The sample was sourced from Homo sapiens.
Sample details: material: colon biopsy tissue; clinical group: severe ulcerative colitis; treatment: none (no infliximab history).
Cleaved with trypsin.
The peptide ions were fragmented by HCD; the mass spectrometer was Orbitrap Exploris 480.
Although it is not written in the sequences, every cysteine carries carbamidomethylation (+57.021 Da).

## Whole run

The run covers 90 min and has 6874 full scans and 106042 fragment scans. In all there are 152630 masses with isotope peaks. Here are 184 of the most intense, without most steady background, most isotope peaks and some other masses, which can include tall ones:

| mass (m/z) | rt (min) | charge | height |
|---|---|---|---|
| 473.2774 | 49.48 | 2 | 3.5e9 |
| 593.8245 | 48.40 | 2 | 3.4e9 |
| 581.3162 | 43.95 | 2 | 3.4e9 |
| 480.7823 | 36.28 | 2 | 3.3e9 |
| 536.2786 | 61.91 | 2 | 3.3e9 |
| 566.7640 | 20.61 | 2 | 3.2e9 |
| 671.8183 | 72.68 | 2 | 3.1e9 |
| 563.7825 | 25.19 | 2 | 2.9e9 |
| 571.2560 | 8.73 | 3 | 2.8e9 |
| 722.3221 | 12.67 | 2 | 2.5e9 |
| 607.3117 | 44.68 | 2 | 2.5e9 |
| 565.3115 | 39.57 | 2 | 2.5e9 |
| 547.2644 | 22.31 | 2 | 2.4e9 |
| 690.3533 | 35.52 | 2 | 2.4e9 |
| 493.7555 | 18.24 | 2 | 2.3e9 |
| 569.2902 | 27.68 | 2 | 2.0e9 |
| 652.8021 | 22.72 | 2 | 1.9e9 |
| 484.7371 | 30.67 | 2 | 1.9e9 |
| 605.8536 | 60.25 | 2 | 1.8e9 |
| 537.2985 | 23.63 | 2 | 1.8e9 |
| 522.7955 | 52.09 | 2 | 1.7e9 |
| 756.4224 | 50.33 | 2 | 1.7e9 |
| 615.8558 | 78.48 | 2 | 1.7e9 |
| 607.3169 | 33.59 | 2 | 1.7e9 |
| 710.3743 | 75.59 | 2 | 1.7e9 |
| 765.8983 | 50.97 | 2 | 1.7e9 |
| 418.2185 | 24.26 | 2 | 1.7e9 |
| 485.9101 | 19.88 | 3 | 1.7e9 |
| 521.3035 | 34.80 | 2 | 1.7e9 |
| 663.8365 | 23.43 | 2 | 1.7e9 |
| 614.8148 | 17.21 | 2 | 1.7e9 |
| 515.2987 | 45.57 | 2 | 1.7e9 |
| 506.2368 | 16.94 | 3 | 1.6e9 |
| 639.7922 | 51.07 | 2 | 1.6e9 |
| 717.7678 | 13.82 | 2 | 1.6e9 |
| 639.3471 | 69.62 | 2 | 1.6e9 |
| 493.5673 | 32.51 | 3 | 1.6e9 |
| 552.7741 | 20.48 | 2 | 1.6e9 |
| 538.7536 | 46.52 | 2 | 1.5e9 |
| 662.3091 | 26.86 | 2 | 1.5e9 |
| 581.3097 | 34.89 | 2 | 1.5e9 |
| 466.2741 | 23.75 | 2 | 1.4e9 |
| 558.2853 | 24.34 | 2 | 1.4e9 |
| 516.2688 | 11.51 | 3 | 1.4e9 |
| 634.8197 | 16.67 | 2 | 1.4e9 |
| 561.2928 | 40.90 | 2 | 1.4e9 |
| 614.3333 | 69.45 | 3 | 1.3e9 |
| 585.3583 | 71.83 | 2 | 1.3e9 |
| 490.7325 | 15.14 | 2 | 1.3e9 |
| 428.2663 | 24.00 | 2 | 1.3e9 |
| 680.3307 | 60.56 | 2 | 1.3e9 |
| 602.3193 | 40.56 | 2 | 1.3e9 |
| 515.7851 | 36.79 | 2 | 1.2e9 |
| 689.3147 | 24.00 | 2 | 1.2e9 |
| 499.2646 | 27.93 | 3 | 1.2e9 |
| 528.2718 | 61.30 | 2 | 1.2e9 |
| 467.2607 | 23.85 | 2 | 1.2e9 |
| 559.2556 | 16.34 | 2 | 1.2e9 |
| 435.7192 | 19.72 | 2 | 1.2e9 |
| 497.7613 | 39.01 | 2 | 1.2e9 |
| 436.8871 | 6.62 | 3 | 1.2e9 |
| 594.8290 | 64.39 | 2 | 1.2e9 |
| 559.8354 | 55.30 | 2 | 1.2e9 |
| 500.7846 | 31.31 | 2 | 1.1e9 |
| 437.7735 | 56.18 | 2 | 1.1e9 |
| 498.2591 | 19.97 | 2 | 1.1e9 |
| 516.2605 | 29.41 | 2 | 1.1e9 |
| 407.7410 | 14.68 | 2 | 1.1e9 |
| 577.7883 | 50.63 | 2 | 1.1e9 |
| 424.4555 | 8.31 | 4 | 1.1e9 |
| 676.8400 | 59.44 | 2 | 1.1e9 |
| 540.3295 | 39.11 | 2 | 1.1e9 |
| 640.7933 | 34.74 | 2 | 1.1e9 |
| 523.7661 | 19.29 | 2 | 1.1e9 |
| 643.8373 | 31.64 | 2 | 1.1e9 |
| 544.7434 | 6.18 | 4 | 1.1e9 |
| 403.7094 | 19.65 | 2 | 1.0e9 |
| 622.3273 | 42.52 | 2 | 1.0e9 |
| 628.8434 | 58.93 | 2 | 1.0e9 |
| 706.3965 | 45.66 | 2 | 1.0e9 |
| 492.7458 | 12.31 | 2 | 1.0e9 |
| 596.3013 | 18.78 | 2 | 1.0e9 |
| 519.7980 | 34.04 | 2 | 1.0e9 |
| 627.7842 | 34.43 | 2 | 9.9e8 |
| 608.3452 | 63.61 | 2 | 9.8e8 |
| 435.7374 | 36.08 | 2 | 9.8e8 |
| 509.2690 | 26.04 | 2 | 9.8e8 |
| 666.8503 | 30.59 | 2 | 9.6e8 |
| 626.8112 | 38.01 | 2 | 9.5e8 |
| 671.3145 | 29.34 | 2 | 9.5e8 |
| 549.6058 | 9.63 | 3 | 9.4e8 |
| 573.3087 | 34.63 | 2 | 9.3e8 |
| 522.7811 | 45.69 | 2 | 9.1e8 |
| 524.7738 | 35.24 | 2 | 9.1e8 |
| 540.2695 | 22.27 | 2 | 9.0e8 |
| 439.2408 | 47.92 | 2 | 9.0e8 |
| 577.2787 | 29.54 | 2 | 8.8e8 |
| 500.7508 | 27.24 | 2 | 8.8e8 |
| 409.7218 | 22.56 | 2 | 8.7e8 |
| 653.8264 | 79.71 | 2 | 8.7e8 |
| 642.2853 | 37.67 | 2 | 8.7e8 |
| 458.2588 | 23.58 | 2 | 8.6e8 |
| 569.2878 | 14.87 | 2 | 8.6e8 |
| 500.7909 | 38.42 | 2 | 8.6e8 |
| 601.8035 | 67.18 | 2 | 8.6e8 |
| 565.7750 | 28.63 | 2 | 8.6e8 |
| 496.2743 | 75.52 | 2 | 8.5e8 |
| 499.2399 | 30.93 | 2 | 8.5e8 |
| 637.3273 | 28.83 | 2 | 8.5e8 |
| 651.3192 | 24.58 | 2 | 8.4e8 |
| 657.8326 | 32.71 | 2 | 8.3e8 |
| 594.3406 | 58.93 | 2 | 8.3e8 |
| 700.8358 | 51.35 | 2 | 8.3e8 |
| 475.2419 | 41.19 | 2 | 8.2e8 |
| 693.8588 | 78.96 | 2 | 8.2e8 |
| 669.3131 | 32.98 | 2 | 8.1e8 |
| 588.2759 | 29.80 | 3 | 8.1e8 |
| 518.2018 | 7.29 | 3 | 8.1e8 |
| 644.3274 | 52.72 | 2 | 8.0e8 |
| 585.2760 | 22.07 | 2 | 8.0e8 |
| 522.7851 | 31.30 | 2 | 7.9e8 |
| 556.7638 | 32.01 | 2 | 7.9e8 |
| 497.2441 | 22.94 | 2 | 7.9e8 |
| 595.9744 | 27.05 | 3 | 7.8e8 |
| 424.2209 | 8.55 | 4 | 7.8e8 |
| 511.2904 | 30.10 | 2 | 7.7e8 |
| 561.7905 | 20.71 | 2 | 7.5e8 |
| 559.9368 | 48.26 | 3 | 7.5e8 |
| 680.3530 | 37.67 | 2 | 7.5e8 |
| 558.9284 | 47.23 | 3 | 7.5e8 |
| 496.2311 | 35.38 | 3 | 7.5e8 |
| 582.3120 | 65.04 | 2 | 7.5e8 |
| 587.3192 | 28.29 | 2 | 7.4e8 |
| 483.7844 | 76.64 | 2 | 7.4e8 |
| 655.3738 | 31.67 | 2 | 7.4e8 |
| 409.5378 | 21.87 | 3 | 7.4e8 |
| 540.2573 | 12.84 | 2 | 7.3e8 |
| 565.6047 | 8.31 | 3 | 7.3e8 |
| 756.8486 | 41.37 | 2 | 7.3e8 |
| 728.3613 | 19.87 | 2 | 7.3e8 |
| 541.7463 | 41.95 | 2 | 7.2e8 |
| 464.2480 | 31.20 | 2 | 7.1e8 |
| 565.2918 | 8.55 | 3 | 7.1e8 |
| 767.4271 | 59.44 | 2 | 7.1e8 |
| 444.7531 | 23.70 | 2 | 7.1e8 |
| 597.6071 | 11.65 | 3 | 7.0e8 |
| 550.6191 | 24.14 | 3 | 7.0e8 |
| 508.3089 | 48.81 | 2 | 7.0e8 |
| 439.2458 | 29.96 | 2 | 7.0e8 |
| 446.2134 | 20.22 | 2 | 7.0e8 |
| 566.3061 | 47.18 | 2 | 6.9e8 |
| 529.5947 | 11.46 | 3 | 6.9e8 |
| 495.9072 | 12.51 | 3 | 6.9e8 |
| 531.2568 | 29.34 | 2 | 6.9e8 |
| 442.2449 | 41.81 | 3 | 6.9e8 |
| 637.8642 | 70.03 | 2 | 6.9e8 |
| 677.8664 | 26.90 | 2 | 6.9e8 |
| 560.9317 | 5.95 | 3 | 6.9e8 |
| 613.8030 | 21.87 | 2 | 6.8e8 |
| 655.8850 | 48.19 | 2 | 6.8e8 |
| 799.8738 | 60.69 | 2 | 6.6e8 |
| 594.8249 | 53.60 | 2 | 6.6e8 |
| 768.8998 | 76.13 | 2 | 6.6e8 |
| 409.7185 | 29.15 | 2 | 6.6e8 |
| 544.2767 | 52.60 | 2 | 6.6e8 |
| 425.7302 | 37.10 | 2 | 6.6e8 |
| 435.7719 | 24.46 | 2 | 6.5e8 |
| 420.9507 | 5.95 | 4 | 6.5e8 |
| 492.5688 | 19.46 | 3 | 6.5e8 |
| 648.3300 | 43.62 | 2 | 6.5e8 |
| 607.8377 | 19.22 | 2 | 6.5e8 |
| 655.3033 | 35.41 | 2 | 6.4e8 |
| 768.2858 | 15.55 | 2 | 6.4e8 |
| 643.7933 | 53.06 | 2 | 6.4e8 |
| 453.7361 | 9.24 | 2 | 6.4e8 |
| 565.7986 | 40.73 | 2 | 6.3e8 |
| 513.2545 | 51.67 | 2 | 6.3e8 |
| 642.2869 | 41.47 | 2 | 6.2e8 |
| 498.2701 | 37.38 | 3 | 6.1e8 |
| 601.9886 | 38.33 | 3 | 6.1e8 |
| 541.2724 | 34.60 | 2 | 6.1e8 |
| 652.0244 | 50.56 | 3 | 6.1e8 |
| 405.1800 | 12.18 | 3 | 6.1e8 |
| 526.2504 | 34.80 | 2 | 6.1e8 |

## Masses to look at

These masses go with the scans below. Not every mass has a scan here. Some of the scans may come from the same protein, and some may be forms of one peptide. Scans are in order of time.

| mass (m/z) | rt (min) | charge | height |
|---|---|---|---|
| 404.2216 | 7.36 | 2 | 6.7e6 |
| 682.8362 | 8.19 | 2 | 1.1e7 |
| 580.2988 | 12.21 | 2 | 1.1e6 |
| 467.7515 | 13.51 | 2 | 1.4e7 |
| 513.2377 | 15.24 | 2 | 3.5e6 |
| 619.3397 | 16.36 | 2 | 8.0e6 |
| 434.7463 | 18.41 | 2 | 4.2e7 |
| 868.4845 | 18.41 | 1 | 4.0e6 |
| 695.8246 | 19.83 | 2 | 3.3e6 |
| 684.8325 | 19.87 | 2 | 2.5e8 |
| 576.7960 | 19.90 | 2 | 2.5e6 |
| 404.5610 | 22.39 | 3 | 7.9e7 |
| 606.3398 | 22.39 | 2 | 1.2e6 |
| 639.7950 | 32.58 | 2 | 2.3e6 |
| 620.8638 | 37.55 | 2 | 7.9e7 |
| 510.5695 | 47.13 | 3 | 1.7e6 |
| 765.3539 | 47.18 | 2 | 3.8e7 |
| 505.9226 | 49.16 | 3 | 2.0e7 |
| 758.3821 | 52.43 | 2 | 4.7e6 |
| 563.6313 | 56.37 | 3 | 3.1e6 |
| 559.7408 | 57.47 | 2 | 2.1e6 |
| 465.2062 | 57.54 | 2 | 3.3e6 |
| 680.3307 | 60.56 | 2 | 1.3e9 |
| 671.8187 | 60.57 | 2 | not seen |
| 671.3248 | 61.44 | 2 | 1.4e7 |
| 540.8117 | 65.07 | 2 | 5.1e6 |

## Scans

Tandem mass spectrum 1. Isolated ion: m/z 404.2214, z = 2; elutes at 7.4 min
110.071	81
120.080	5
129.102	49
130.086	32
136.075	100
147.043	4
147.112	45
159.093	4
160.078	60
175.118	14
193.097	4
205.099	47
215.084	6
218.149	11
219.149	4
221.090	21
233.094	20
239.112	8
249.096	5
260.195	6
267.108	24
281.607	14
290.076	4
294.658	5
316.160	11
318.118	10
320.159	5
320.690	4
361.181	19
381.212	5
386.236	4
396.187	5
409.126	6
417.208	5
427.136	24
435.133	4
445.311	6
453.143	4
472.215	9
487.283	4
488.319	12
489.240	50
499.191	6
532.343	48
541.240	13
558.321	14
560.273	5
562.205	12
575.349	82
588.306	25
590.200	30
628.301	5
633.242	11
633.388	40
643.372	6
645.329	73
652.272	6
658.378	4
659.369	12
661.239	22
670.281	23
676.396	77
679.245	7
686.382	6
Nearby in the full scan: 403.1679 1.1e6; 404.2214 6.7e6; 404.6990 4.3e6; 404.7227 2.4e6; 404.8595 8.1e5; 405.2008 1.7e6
ID: MTSGK(carb)IK (90%)
Fragment assignments: y1 +K (147.112); y2 +I (260.195); y4 +GK(carb) (488.319); y5 +S (575.349); y6 +T (676.396); b2 +MT (233.094); y1-H2O (129.102); y1-NH3 (130.086); y5-NH3 (558.321); y6-NH3 (659.369); b2-H2O (215.084); a2 (205.099); internal-SGK(carb) (316.160); internal-TSGK(carb) (417.208)

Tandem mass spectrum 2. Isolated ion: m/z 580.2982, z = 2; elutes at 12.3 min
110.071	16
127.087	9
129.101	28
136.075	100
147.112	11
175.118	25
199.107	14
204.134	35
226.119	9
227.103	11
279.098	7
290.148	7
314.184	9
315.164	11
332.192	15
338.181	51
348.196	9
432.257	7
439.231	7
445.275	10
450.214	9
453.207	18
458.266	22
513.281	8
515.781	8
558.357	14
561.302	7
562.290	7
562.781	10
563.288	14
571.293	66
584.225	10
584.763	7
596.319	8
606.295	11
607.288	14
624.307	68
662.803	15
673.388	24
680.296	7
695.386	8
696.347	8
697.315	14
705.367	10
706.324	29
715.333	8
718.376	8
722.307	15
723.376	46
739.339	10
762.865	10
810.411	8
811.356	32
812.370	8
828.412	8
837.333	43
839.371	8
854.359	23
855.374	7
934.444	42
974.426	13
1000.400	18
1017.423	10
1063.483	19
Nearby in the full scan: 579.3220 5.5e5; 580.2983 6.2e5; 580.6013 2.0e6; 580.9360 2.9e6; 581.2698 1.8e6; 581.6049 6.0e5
ID: EDNKDLIQGK (99%)
Fragment assignments: y1 +K (147.112); y2 +G (204.134); y3 +Q (332.192); y4 +I (445.275); y5 +L (558.357); y6 +D (673.388); y8^2 +NK (458.266); y9^2 +D (515.781); b6 (715.333); b7 +I (828.412); y1-H2O (129.101); y3-H2O (314.184); y3-NH3 (315.164); b5-H2O (584.225); b6-H2O (697.315); b7-H2O (810.411); prec-H2O^2 (571.293)

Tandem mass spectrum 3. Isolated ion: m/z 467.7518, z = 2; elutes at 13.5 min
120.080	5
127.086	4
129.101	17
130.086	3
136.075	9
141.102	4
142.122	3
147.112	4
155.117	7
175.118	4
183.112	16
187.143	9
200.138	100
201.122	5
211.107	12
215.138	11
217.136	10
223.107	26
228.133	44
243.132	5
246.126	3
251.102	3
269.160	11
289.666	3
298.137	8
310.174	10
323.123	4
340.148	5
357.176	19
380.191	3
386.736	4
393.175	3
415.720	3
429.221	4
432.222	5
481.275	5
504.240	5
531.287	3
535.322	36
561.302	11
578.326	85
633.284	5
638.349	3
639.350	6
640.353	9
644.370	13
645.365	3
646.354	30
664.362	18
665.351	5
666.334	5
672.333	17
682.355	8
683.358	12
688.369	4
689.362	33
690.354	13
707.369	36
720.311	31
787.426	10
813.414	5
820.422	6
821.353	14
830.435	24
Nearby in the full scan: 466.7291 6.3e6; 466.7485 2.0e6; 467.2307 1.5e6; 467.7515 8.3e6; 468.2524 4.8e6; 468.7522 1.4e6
ID: NLEPK(carb)YK (90%)
Fragment assignments: y1 +K (147.112); y2 +Y (310.174); y3 +K(carb) (481.275); y4 +P (578.326); y4^2 (289.666); y5 +E (707.369); b2 +NL (228.133); b3 +E (357.176); y1-H2O (129.101); y1-NH3 (130.086); y4-NH3 (561.302); y5-H2O (689.362); b2-NH3 (211.107); b3-NH3 (340.148); a2 (200.138); internal-LE-CO (215.138); internal-LE (243.132); internal-PK(carb) (269.160); internal-PK(carb)Y (432.222); immonium Y (136.075)

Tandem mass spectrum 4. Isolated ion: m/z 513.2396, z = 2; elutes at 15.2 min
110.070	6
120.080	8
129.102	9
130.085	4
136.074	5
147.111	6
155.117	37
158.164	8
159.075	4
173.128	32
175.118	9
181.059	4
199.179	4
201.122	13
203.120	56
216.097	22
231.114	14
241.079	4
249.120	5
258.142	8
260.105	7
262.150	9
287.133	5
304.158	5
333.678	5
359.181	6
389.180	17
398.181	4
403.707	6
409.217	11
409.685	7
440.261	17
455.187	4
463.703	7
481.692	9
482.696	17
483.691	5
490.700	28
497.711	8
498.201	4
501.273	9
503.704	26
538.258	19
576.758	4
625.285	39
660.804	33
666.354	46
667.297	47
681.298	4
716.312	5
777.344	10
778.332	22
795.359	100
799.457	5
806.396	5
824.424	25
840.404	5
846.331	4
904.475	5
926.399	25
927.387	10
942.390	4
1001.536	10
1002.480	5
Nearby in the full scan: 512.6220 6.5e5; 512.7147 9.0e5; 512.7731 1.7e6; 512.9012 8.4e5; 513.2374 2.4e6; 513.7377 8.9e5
ID: VMQEEFSR (99%)
Fragment assignments: y1 +R (175.118); y2 +S (262.150); y3 +F (409.217); y4 +E (538.258); y5 +E (667.297); y6 +Q (795.359); y6^2 (398.181); y7 +M (926.399); y7^2 (463.703); b2 +VM (231.114); y6-H2O (777.344); y6-NH3 (778.332); y6-H2O^2 (389.180); y7-NH3^2 (455.187); a2 (203.120); internal-MQ (260.105); immonium F (120.080)

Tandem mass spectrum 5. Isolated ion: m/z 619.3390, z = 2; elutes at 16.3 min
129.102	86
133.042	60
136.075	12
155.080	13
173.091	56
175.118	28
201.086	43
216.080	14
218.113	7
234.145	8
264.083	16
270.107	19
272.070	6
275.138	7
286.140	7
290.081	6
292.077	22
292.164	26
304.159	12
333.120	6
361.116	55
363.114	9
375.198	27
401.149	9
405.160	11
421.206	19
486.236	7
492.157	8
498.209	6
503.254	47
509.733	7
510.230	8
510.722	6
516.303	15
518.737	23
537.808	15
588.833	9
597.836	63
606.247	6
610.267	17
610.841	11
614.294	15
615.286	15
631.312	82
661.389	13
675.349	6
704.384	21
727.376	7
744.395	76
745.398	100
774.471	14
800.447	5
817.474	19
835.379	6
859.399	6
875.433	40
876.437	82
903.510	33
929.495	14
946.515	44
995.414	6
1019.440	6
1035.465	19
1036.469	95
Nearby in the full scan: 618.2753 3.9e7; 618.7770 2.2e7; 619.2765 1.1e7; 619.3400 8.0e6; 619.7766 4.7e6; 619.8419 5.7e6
ID: YKELGEK(carb)LSK (35%)
Fragment assignments: y2 +SK (234.145); y6 (704.384); y7 +L (817.474); y8 +E (946.515); y9^2 +K (537.808); b2 +YK (292.164); b3 +E (421.206); y1-H2O (129.102); y7-NH3 (800.447); y8-NH3 (929.495); b2-NH3 (275.138); immonium Y (136.075)

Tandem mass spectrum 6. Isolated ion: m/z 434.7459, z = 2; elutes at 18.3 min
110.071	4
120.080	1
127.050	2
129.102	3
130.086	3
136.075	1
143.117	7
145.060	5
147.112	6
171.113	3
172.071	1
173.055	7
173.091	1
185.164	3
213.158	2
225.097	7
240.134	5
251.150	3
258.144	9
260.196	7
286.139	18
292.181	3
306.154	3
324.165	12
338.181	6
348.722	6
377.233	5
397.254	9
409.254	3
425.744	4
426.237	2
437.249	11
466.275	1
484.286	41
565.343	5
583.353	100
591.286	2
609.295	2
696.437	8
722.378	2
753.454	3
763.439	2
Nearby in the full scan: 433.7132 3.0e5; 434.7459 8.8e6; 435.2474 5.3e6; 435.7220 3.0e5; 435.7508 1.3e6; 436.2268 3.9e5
ID: DGIVSHLK (99%)
Fragment assignments: y1 +K (147.112); y2 +L (260.196); y3 +H (397.254); y4 +S (484.286); y5 +V (583.353); y5^2 (292.181); y6 +I (696.437); y6^2 (348.722); y7 +G (753.454); y7^2 (377.233); b2 +DG (173.055); b3 +I (286.139); b6 +VSH (609.295); b7 +L (722.378); y1-H2O (129.102); y1-NH3 (130.086); y4-H2O (466.275); y5-H2O (565.343); b6-H2O (591.286); a2 (145.060); a3 (258.144); prec-H2O^2 (425.744); prec-NH3^2 (426.237); internal-GI-CO (143.117); internal-GI (171.113); internal-IV-CO (185.164); internal-IV (213.158); internal-SH (225.097); internal-HL (251.150); internal-VSH-H2O (306.154); internal-VSH (324.165); internal-SHL (338.181); internal-IVSH (437.249); immonium H (110.071)

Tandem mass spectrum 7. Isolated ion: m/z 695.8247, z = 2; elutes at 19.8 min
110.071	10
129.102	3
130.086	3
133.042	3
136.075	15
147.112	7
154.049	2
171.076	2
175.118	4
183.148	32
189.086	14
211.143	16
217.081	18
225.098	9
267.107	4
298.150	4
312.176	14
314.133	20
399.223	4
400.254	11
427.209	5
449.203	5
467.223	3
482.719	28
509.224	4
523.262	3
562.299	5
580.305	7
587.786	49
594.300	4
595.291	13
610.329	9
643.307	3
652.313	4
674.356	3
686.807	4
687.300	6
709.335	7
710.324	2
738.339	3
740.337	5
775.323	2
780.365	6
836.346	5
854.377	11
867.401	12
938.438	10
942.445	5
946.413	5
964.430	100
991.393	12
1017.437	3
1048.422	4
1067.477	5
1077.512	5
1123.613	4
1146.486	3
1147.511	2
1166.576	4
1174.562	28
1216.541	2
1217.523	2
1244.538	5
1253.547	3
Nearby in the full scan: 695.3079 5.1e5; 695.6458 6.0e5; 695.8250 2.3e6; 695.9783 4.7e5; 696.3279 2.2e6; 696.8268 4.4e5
ID: SEPIPESNDGPVK with a sodium ion in place of a proton (+21.982 Da); the site is not settled (90%)
Fragment assignments: y1 +K (147.112); y4 +GPV (400.254); y7 +SND(na) (738.339); y9 +PE (964.430); y9^2 (482.719); y10 +I (1077.512); y11 +P (1174.562); y11^2 (587.786); y12^2 +E (652.313); b2 +SE (217.081); b3 +P (314.133); b7 (740.337); b8 +N (854.377); b9 +D(na) (991.393); b10 +G (1048.422); b12 +PV (1244.538); y1-H2O (129.102); y1-NH3 (130.086); y9-H2O (946.413); y12-H2O^2 (643.307); a2 (189.086); a12 (1216.541); internal-PI-CO (183.148); internal-PI (211.143)

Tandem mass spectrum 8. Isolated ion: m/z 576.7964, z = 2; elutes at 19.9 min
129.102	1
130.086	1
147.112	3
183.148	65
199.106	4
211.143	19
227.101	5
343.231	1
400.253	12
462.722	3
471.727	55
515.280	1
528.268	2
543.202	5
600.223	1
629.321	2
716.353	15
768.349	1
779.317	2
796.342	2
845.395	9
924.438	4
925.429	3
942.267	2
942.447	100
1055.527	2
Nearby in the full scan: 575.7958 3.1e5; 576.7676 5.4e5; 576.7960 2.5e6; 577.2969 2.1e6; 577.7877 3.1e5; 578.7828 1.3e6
ID: PIPESNDGPVK (99%)
Fragment assignments: y1 +K (147.112); y3 +PV (343.231); y4 +G (400.253); y5 +D (515.280); y6 +N (629.321); y7 +S (716.353); y8 +E (845.395); y9 +P (942.447); y9^2 (471.727); y10 +I (1055.527); y10^2 (528.268); b2 +PI (211.143); y1-H2O (129.102); y1-NH3 (130.086); y9-H2O (924.438); y9-NH3 (925.429); y9-H2O^2 (462.722); a2 (183.148); internal-PE-CO (199.106); internal-PE (227.101); internal-PESND (543.202); internal-PESNDG (600.223)

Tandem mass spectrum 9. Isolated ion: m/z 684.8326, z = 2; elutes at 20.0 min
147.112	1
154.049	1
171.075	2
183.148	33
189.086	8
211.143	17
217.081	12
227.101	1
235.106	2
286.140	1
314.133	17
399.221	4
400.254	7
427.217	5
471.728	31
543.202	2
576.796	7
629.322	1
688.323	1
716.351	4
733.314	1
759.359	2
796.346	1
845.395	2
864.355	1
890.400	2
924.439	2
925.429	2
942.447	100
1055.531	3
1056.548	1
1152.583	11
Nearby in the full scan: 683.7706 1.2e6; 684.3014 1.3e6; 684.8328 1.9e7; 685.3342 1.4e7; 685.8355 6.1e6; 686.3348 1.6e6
Against scan 7, the neutral mass is about 21.98 Da lighter. Recurring here: scan 7's b2, b3, y1 and y4. Shifted by that mass, divided by the ion's charge: that scan's y7 to 716.351, y9 to 942.447, y9^2 to 471.728, y10 to 1055.531, y11 to 1152.583.
ID: SEPIPESNDGPVK (99%)
Fragment assignments: y1 +K (147.112); y4 +GPV (400.254); y6 +ND (629.322); y7 +S (716.351); y8 +E (845.395); y9 +P (942.447); y9^2 (471.728); y10 +I (1055.531); y11 +P (1152.583); y11^2 (576.796); b2 +SE (217.081); b3 +P (314.133); b4 +I (427.217); y9-H2O (924.439); y9-NH3 (925.429); a2 (189.086); a3 (286.140); a4 (399.221); internal-PI-CO (183.148); internal-PI (211.143); internal-EP (227.101); internal-PESND (543.202)

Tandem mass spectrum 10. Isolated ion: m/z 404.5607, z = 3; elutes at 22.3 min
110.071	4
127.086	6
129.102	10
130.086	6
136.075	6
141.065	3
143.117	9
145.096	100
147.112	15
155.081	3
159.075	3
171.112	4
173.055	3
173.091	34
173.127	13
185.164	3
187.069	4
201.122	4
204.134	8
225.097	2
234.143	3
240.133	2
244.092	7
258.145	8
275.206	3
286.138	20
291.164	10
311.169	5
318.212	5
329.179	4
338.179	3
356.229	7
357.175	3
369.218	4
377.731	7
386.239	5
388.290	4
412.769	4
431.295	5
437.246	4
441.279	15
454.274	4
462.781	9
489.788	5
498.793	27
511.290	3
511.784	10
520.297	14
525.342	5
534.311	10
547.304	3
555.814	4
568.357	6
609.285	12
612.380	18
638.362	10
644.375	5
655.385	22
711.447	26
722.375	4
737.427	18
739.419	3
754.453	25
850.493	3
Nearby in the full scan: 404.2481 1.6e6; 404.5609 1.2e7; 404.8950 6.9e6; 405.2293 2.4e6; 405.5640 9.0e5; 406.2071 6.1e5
ID: TADGIVSHLK(carb)K (85%)
Fragment assignments: y1 +K (147.112); y2 +K(carb) (318.212); y3 +L (431.295); y4 +H (568.357); y5 +S (655.385); y6 +V (754.453); y6^2 (377.731); y8^2 +GI (462.781); y9^2 +D (520.297); y10^2 +A (555.814); b2 +TA (173.091); y1-H2O (129.102); y1-NH3 (130.086); y5-NH3 (638.362); y6-NH3 (737.427); y6-NH3^2 (369.218); y9-H2O^2 (511.290); y9-NH3^2 (511.784); y10-NH3^2 (547.304); b2-H2O (155.081); a2 (145.096); internal-GI-CO (143.117); internal-AD-CO (159.075); internal-GI (171.112); internal-DG (173.055); internal-AD (187.069); internal-SH (225.097); internal-ADG (244.092); internal-DGI (286.138); internal-SHL (338.179); internal-ADGI (357.175); internal-IVSH (437.246); immonium H (110.071)

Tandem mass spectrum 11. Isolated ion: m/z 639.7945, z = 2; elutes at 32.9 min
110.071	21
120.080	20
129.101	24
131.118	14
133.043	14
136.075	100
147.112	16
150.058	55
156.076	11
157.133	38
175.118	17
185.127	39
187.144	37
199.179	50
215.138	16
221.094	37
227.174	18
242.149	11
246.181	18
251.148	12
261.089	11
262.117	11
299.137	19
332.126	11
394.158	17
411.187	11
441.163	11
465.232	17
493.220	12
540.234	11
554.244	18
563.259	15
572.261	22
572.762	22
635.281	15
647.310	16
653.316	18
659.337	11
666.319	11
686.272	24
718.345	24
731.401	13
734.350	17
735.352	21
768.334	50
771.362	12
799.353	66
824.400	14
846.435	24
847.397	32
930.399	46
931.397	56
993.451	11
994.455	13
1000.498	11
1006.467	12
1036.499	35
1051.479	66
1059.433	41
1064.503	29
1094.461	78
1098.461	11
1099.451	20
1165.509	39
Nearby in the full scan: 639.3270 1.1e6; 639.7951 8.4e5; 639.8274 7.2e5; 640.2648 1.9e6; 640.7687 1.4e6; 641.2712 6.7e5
ID: IAYYDVDYEK (99%)
Fragment assignments: y1 +K (147.112); y4 +DYE (554.244); y5 +V (653.316); y6 +D (768.334); y7 +Y (931.397); y8 +Y (1094.461); y9 +A (1165.509); b2 +IA (185.127); y1-H2O (129.101); a2 (157.133); immonium Y (136.075)

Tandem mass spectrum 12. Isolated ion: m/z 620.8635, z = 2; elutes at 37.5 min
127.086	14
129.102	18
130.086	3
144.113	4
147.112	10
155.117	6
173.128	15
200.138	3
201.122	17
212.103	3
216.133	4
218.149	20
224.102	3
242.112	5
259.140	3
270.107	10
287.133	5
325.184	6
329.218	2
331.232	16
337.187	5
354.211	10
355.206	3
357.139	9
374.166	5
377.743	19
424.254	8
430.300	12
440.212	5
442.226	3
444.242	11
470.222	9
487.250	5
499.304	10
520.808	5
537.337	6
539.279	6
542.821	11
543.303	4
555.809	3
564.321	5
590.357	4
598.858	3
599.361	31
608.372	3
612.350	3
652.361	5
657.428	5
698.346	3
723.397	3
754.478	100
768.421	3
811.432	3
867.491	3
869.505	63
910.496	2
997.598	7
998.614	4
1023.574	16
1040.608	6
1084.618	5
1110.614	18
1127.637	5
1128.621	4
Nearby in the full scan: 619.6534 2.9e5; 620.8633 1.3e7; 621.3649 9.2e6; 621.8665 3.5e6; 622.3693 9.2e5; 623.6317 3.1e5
ID: LSK(carb)DPNIVIAK (60%); else (carb)-LSKDPNIVIAK (25%)
The site of the modification is ambiguous.
Fragment assignments for the leading candidate: y1 +K (147.112); y2 +A (218.149); y3 +I (331.232); y4 +V (430.300); y6 +NI (657.428); y6^2 (329.218); y7 +P (754.478); y7^2 (377.743); y8 +D (869.505); y9 +K(carb) (1040.608); y9^2 (520.808); y10 +S (1127.637); y10^2 (564.321); b2 +LS (201.122); b4 +K(carb)D (487.250); b6 +PN (698.346); b7 +I (811.432); b8 +V (910.496); b9 +I (1023.574); y1-H2O (129.102); y1-NH3 (130.086); y2-H2O (200.138); y10-NH3 (1110.614); y10-NH3^2 (555.809); b3-H2O (354.211); b4-NH3 (470.222); a2 (173.128); prec-NH3^2 (612.350); internal-PN (212.103); internal-SK(carb) (259.140); internal-K(carb)D (287.133); internal-PNI (325.184); internal-SK(carb)D (374.166); internal-PNIV (424.254); internal-DPNI (440.212); internal-PNIVI (537.337); internal-PNIVIA (608.372)

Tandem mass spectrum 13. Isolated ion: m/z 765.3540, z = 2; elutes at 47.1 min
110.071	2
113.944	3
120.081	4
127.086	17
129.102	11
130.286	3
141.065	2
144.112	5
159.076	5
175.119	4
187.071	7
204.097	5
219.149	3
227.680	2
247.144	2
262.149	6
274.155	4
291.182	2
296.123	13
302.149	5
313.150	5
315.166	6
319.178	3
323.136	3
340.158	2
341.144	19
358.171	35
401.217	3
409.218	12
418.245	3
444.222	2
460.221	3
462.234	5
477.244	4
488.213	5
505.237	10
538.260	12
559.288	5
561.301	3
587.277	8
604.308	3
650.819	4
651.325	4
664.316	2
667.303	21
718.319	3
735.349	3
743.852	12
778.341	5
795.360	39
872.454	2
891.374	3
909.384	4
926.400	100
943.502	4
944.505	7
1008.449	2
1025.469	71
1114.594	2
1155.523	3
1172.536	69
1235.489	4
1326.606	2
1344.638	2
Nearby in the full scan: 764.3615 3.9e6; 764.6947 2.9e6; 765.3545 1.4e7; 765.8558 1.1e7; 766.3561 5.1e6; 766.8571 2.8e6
Relative to scan 4, this peptide measures about 504.23 Da heavier. The peaks in common include that scan's y1, y2, y3, y4, y5, y6 and y7. Moved by the same mass: scan 4's b2 to 735.349 (b6 here).
ID: GEK(carb)FVMQEEFSR (90%)
Fragment assignments: y1 +R (175.119); y2 +S (262.149); y3 +F (409.218); y4 +E (538.260); y5 +E (667.303); y6 +Q (795.360); y7 +M (926.400); y8 +V (1025.469); y9 +F (1172.536); b2 +GE (187.071); b3 +K(carb) (358.171); b4 +F (505.237); b5 +V (604.308); b6 +M (735.349); y6-NH3 (778.341); y8-NH3 (1008.449); y10-NH3 (1326.606); b3-H2O (340.158); b3-NH3 (341.144); b4-NH3 (488.213); b5-NH3 (587.277); b6-NH3 (718.319); a2 (159.076); a4 (477.244); internal-FV-CO (219.149); internal-FV (247.144); internal-K(carb)F-CO (291.182); internal-K(carb)F (319.178); internal-K(carb)FV (418.245); immonium F (120.081)

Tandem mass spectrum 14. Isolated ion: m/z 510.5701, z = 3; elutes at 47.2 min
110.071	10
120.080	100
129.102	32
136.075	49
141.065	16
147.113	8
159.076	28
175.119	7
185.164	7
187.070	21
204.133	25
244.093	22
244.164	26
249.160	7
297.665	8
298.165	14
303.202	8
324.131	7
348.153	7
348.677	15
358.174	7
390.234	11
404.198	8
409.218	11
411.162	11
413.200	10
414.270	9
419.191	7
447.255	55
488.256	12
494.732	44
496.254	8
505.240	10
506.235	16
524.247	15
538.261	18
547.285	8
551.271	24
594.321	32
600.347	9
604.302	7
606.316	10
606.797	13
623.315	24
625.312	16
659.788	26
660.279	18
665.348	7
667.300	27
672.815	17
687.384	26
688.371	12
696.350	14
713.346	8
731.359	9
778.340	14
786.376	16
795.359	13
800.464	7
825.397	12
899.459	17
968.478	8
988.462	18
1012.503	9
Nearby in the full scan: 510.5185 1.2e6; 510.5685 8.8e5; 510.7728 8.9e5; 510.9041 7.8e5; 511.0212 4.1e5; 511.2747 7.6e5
The same neutral mass as scan 13, at another charge and at about the same time. Shared peaks include that scan's b3, b4, b5, y1, y3, y4, y5 and y6.
ID: GEK(carb)FVMQEEFSR (90%)
Fragment assignments: y1 +R (175.119); y3 +FS (409.218); y4 +E (538.261); y5 +E (667.300); y6 +Q (795.359); b2 +GE (187.070); b3 +K(carb) (358.174); b4 +F (505.240); b5 +V (604.302); y6-NH3 (778.340); a2 (159.076); internal-EK(carb)FV (547.285); immonium F (120.080)

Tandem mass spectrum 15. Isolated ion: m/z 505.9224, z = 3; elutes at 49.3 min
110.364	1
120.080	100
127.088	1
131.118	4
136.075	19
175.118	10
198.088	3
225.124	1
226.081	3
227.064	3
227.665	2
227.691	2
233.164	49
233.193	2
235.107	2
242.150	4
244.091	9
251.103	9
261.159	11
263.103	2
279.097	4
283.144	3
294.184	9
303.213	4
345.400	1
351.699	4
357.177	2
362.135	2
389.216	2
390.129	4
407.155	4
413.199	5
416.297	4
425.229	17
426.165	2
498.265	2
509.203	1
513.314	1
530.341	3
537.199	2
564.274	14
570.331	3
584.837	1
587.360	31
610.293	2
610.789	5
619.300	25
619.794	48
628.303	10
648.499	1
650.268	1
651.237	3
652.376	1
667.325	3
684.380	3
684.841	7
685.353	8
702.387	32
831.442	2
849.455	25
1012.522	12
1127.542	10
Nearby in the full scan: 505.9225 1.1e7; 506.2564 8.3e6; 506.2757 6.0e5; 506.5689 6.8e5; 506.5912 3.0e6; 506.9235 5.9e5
ID: FLQDYFDGNLKR (99%)
Fragment assignments: y1 +R (175.118); y2 +K (303.213); y3 +L (416.297); y4 +N (530.341); y5 +G (587.360); y5^2 (294.184); y6 +D (702.387); y6^2 (351.699); y7 +F (849.455); y7^2 (425.229); y8 +Y (1012.522); y9 +D (1127.542); y9^2 (564.274); y10^2 +Q (628.303); y11^2 +L (684.841); b2 +FL (261.159); b3 +Q (389.216); y4-NH3 (513.314); y5-NH3 (570.331); y6-H2O (684.380); y6-NH3 (685.353); y7-H2O (831.442); y10-H2O^2 (619.300); y10-NH3^2 (619.794); a2 (233.164); internal-FD-CO (235.107); internal-LQ (242.150); internal-QD (244.091); internal-DY-CO (251.103); internal-FD (263.103); internal-DY (279.097); internal-LQD (357.177); internal-QDY (407.155); internal-DYF (426.165); immonium F (120.080); immonium Y (136.075)

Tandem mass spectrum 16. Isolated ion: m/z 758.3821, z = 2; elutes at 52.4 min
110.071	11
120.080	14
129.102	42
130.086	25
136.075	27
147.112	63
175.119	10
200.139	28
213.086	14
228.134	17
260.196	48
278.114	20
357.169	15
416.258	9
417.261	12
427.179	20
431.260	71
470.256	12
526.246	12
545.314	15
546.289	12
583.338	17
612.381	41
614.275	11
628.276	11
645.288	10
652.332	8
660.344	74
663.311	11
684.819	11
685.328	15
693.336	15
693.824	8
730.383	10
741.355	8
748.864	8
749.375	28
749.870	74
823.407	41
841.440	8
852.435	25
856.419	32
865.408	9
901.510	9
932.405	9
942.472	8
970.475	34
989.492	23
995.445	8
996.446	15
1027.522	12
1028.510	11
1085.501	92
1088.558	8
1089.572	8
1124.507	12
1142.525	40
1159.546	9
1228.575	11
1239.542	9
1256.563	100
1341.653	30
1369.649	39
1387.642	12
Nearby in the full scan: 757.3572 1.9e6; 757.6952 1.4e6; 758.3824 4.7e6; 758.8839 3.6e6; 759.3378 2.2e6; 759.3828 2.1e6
ID: RFLQDYFDGNLK (99%)
Fragment assignments: y1 +K (147.112); y2 +L (260.196); y4 +GN (431.260); y5 +D (546.289); y7 +YF (856.419); b3 +RFL (417.261); b4 +Q (545.314); b5 +D (660.344); b6 +Y (823.407); b7 +F (970.475); b8 +D (1085.501); b9 +G (1142.525); b10 +N (1256.563); b11 +L (1369.649); b11^2 (685.328); y1-H2O (129.102); y1-NH3 (130.086); y11-H2O (1341.653); b9-H2O (1124.507); b10-NH3 (1239.542); a10 (1228.575); prec-H2O^2 (749.375); prec-NH3^2 (749.870); internal-NL-CO (200.139); internal-NL (228.134); immonium F (120.080); immonium Y (136.075)

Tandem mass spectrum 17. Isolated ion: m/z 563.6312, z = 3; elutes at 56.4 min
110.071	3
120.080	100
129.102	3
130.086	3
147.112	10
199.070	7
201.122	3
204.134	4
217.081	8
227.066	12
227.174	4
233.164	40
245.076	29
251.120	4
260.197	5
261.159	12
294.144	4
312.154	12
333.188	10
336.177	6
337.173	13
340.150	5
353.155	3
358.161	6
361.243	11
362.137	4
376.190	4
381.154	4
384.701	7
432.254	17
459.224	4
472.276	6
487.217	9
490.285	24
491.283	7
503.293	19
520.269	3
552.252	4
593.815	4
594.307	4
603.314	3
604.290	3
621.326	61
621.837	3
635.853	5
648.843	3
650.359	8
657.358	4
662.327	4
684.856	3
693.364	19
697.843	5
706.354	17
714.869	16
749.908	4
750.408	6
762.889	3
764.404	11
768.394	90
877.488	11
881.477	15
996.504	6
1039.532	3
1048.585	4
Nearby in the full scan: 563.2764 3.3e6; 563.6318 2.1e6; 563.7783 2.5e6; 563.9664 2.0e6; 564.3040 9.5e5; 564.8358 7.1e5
ID: FLDAGHK(carb)LNFAVASR (90%)
Fragment assignments: y3 +ASR (333.188); y4 +V (432.254); y5 +A (503.293); y6 +F (650.359); y7 +N (764.404); y8 +L (877.488); y9 +K(carb) (1048.585); y11^2 +GH (621.837); y12^2 +A (657.358); y13^2 +D (714.869); b2 +FL (261.159); b3 +D (376.190); b9 (1039.532); b9^2 (520.269); y12-NH3^2 (648.843); y13-NH3^2 (706.354); a2 (233.164); internal-DAGH (381.154); immonium H (110.071); immonium F (120.080)

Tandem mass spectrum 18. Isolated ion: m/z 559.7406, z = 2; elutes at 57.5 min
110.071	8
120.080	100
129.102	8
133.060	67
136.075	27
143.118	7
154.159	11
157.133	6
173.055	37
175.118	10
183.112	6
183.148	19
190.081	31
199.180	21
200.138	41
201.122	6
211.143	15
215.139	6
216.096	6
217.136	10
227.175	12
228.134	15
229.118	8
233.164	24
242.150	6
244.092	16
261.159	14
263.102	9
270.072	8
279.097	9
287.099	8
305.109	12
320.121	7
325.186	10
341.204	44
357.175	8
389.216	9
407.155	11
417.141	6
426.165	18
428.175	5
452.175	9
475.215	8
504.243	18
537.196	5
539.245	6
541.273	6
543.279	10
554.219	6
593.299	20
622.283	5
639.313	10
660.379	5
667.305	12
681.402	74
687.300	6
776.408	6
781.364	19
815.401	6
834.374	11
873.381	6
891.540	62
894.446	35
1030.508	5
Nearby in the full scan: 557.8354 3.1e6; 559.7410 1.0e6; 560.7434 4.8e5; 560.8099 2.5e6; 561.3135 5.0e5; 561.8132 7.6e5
Against scan 15, this peptide measures about 397.28 Da lighter. Recurring here: scan 15's b2 and b3. Shifted by that mass: scan 15's y4 to 133.060 (y1 here), y5 to 190.081 (y2 here), y6 to 305.109 (y3 here), y7 to 452.175 (y4 here).
ID: FLQDYFDGN (99%)
Fragment assignments: y1 +N (133.060); y2 +G (190.081); y3 +D (305.109); y4 +F (452.175); b2 +FL (261.159); b3 +Q (389.216); b4 +D (504.243); b5 +Y (667.305); y2-NH3 (173.055); y3-H2O (287.099); a2 (233.164); a5 (639.313); internal-FDG (320.121); internal-LQD (357.175); internal-QDY (407.155); internal-DYF (426.165); internal-QDYF (554.219); immonium F (120.080); immonium Y (136.075)

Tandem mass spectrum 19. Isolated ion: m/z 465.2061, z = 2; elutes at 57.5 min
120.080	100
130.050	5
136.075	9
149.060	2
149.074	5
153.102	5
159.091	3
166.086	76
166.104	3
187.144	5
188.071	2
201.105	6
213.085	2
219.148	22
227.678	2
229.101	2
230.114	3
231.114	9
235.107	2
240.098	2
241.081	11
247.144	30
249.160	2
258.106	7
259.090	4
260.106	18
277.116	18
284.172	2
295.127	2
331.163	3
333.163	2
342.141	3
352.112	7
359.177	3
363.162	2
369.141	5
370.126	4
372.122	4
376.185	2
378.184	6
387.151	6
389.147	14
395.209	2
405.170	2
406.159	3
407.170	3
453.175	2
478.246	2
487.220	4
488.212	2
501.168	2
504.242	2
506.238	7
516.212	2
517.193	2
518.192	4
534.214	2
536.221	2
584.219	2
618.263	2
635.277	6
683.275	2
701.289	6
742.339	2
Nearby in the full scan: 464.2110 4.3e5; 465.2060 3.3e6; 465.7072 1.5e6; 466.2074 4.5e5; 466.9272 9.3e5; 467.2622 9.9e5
ID: FVMQEEF (95%)
Fragment assignments: y1 +F (166.086); y2 +E (295.127); y5 +MQE (683.275); b2 +FV (247.144); b3 +M (378.184); b4 +Q (506.238); b5 +E (635.277); y2-H2O (277.116); y3-H2O (406.159); y4-H2O (534.214); b5-NH3 (618.263); a2 (219.148); a4 (478.246); internal-QE-CO (230.114); internal-VM (231.114); internal-QE-H2O (240.098); internal-EE-H2O (241.081); internal-QE (258.106); internal-EE (259.090); internal-MQ (260.106); internal-QEE-H2O (369.141); internal-QEE (387.151); internal-MQE (389.147); internal-VMQE (488.212); internal-MQEE (518.192); immonium F (120.080)

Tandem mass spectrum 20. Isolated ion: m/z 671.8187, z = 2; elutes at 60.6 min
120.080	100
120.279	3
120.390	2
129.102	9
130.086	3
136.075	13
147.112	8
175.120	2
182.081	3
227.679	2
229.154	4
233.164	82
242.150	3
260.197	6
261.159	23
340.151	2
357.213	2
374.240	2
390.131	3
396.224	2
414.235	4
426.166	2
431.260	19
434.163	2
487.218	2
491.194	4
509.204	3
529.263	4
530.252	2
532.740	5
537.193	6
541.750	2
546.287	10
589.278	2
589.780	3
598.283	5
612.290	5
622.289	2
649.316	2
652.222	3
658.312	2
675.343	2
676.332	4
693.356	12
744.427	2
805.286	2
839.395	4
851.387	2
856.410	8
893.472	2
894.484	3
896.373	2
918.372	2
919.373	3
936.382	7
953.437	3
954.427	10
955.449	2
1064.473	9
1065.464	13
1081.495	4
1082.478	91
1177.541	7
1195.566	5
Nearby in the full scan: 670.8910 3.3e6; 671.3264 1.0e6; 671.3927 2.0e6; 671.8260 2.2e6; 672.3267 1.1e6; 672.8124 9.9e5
ID: unassigned

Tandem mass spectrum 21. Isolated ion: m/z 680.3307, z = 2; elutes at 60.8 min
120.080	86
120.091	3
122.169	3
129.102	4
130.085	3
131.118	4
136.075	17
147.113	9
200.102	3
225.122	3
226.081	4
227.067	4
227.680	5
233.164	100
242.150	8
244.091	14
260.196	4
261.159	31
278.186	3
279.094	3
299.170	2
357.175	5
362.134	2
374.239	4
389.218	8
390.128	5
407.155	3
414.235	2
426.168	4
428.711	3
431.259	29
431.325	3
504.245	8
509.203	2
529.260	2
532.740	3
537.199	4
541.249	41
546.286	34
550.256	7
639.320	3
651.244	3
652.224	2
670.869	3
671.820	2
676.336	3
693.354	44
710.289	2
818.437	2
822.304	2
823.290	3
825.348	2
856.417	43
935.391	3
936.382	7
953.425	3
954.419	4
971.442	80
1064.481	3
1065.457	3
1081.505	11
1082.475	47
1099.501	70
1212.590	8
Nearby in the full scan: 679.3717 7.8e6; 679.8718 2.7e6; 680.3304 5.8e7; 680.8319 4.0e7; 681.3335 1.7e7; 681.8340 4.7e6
Against scan 15, this peptide measures about 156.10 Da lighter. Shared peaks include that scan's b2 and b3. Moved by the same mass: that scan's y2 to 147.113 (y1 here), y3 to 260.196 (y2 here), y4 to 374.239 (y3 here), y5 to 431.259 (y4 here), y6 to 546.286 (y5 here).
ID: FLQDYFDGNLK (99%)
Fragment assignments: y1 +K (147.113); y2 +L (260.196); y3 +N (374.239); y4 +G (431.259); y5 +D (546.286); y6 +F (693.354); y7 +Y (856.417); y7^2 (428.711); y8 +D (971.442); y9 +Q (1099.501); y9^2 (550.256); y10 +L (1212.590); b2 +FL (261.159); b3 +Q (389.218); b4 +D (504.245); y1-H2O (129.102); y1-NH3 (130.085); y4-NH3 (414.235); y5-NH3 (529.260); y8-H2O (953.425); y8-NH3 (954.419); y9-H2O^2 (541.249); a2 (233.164); prec-NH3^2 (671.820); internal-LQ (242.150); internal-QD (244.091); internal-LQD (357.175); internal-QDY (407.155); internal-DYF (426.168); immonium F (120.080); immonium Y (136.075)

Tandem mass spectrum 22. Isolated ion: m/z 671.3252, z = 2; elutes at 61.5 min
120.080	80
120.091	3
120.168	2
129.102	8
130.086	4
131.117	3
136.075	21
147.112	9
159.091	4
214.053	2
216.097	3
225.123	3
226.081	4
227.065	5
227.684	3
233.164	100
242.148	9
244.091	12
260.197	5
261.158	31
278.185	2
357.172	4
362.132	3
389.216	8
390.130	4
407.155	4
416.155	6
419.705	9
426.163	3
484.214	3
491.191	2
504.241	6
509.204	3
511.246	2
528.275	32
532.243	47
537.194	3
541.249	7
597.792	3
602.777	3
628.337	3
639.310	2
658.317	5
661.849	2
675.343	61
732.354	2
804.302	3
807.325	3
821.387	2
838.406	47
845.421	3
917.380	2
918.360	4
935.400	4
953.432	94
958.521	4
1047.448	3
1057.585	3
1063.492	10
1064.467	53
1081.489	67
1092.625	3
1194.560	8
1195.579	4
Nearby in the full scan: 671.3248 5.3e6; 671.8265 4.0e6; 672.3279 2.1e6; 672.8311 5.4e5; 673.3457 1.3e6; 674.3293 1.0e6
Against scan 21, this peptide measures about 18.01 Da lighter. Recurring here: that scan's b2, b3, b4, y1 and y2. Moved by the same mass, divided by the ion's charge: scan 21's y5 to 528.275, y6 to 675.343, y7 to 838.406, y7^2 to 419.705, y8 to 953.432.
ID: FLQDYFD(-h2o)GNLK (85%)
Fragment assignments: y1 +K (147.112); y2 +L (260.197); y5 +D(-h2o)GN (528.275); y6 +F (675.343); y7 +Y (838.406); y7^2 (419.705); y8 +D (953.432); y9 +Q (1081.489); y9^2 (541.249); y10^2 +L (597.792); b2 +FL (261.158); b3 +Q (389.216); b4 +D (504.241); y1-H2O (129.102); y1-NH3 (130.086); y5-NH3 (511.246); y6-NH3 (658.317); y9-H2O^2 (532.243); a2 (233.164); internal-QD-CO (216.097); internal-LQ (242.148); internal-QD (244.091); internal-QDY (407.155); internal-FD(-h2o)GN (416.155); internal-DYF (426.163); immonium F (120.080); immonium Y (136.075)

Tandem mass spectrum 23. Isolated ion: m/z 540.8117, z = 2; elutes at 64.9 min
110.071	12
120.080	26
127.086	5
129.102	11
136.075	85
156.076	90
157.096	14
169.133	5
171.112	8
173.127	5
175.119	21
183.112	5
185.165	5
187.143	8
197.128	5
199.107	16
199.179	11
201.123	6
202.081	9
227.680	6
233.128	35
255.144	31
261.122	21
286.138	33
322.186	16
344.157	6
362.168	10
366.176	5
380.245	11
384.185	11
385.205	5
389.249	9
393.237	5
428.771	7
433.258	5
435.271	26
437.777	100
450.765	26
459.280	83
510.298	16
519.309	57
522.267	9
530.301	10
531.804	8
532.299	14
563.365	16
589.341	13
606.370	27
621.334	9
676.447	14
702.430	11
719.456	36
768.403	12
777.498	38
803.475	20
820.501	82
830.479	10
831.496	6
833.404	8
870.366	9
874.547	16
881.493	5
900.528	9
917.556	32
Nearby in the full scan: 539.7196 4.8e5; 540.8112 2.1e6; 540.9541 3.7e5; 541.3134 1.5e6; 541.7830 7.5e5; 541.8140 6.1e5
ID: YPTLK(carb)LFR (45%); else YPTLK(carb)IFR (45%)
The sequence fits with Ile and with Leu.
Fragment assignments for the leading candidate: y1 +R (175.119); y2 +F (322.186); y3 +L (435.271); y4 +K(carb) (606.370); y5 +L (719.456); y6 +T (820.501); y7 +P (917.556); y7^2 (459.280); b2 +YP (261.122); b3 +T (362.168); y4-NH3 (589.341); y5-NH3 (702.430); y6-NH3 (803.475); y7-NH3 (900.528); y7-NH3^2 (450.765); b3-H2O (344.157); a2 (233.128); prec-H2O^2 (531.804); prec-NH3^2 (532.299); internal-PT-CO (171.112); internal-PT (199.107); immonium F (120.080); immonium Y (136.075)

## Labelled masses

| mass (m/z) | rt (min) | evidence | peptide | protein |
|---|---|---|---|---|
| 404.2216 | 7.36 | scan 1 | MTSGK(carb)IK | PDIA3 |
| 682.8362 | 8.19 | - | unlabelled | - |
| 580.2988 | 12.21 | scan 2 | EDNKDLIQGK | PDIA3 |
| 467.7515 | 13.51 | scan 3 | NLEPK(carb)YK | PDIA3 |
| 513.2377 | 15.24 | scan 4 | VMQEEFSR | PDIA3 |
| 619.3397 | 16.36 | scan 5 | YKELGEK(carb)LSK (only a guess) | PDIA3, if the peptide is right |
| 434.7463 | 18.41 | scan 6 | DGIVSHLK | PDIA3 |
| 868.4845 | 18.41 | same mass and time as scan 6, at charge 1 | DGIVSHLK | PDIA3 |
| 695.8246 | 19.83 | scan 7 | SEPIPESNDGPVK plus a sodium ion in place of a proton (+21.982 Da), site not determined | PDIA3 |
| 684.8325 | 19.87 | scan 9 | SEPIPESNDGPVK | PDIA3 |
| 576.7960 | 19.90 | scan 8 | PIPESNDGPVK | PDIA3 |
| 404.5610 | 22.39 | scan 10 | TADGIVSHLK(carb)K | PDIA3 |
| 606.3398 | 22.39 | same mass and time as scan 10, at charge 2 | TADGIVSHLK(carb)K | PDIA3 |
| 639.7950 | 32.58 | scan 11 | IAYYDVDYEK | PDIA3 |
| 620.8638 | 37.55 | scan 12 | LSK(carb)DPNIVIAK (site uncertain) | PDIA3 |
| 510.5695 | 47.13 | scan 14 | GEK(carb)FVMQEEFSR | PDIA3 |
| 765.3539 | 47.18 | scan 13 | GEK(carb)FVMQEEFSR | PDIA3 |
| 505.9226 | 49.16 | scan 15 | FLQDYFDGNLKR | PDIA3 |
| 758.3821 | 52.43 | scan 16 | RFLQDYFDGNLK | PDIA3 |
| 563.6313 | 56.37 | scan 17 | FLDAGHK(carb)LNFAVASR | PDIA3 |
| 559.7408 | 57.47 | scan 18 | FLQDYFDGN | PDIA3 |
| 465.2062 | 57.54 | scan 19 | FVMQEEF | PDIA3 |
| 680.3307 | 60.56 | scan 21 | FLQDYFDGNLK | PDIA3 |
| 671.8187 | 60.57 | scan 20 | unlabelled | - |
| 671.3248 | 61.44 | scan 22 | FLQDYFD(-h2o)GNLK | PDIA3 |
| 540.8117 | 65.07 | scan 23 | YPTLK(carb)LFR (I or L uncertain) | PDIA3 (or a close relative) |

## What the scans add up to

- Scans 1, 2, 3, 4, 6, 7, 8, 9, 10, 11, 12, 13, 14, 15, 16, 17, 18, 19, 21, 22 and 23: 18 peptides of Protein disulfide-isomerase A3 (PDIA3, P30101). These scans cover residues 100-107, 120-130, 227-233, 249-258, 262-271, 290-304, 333-344, 351-363, 367-379, 411-417 and 423-433 of its 505 residues. 1 of the peptides could also come from a close relative. Scan 5 may belong here too.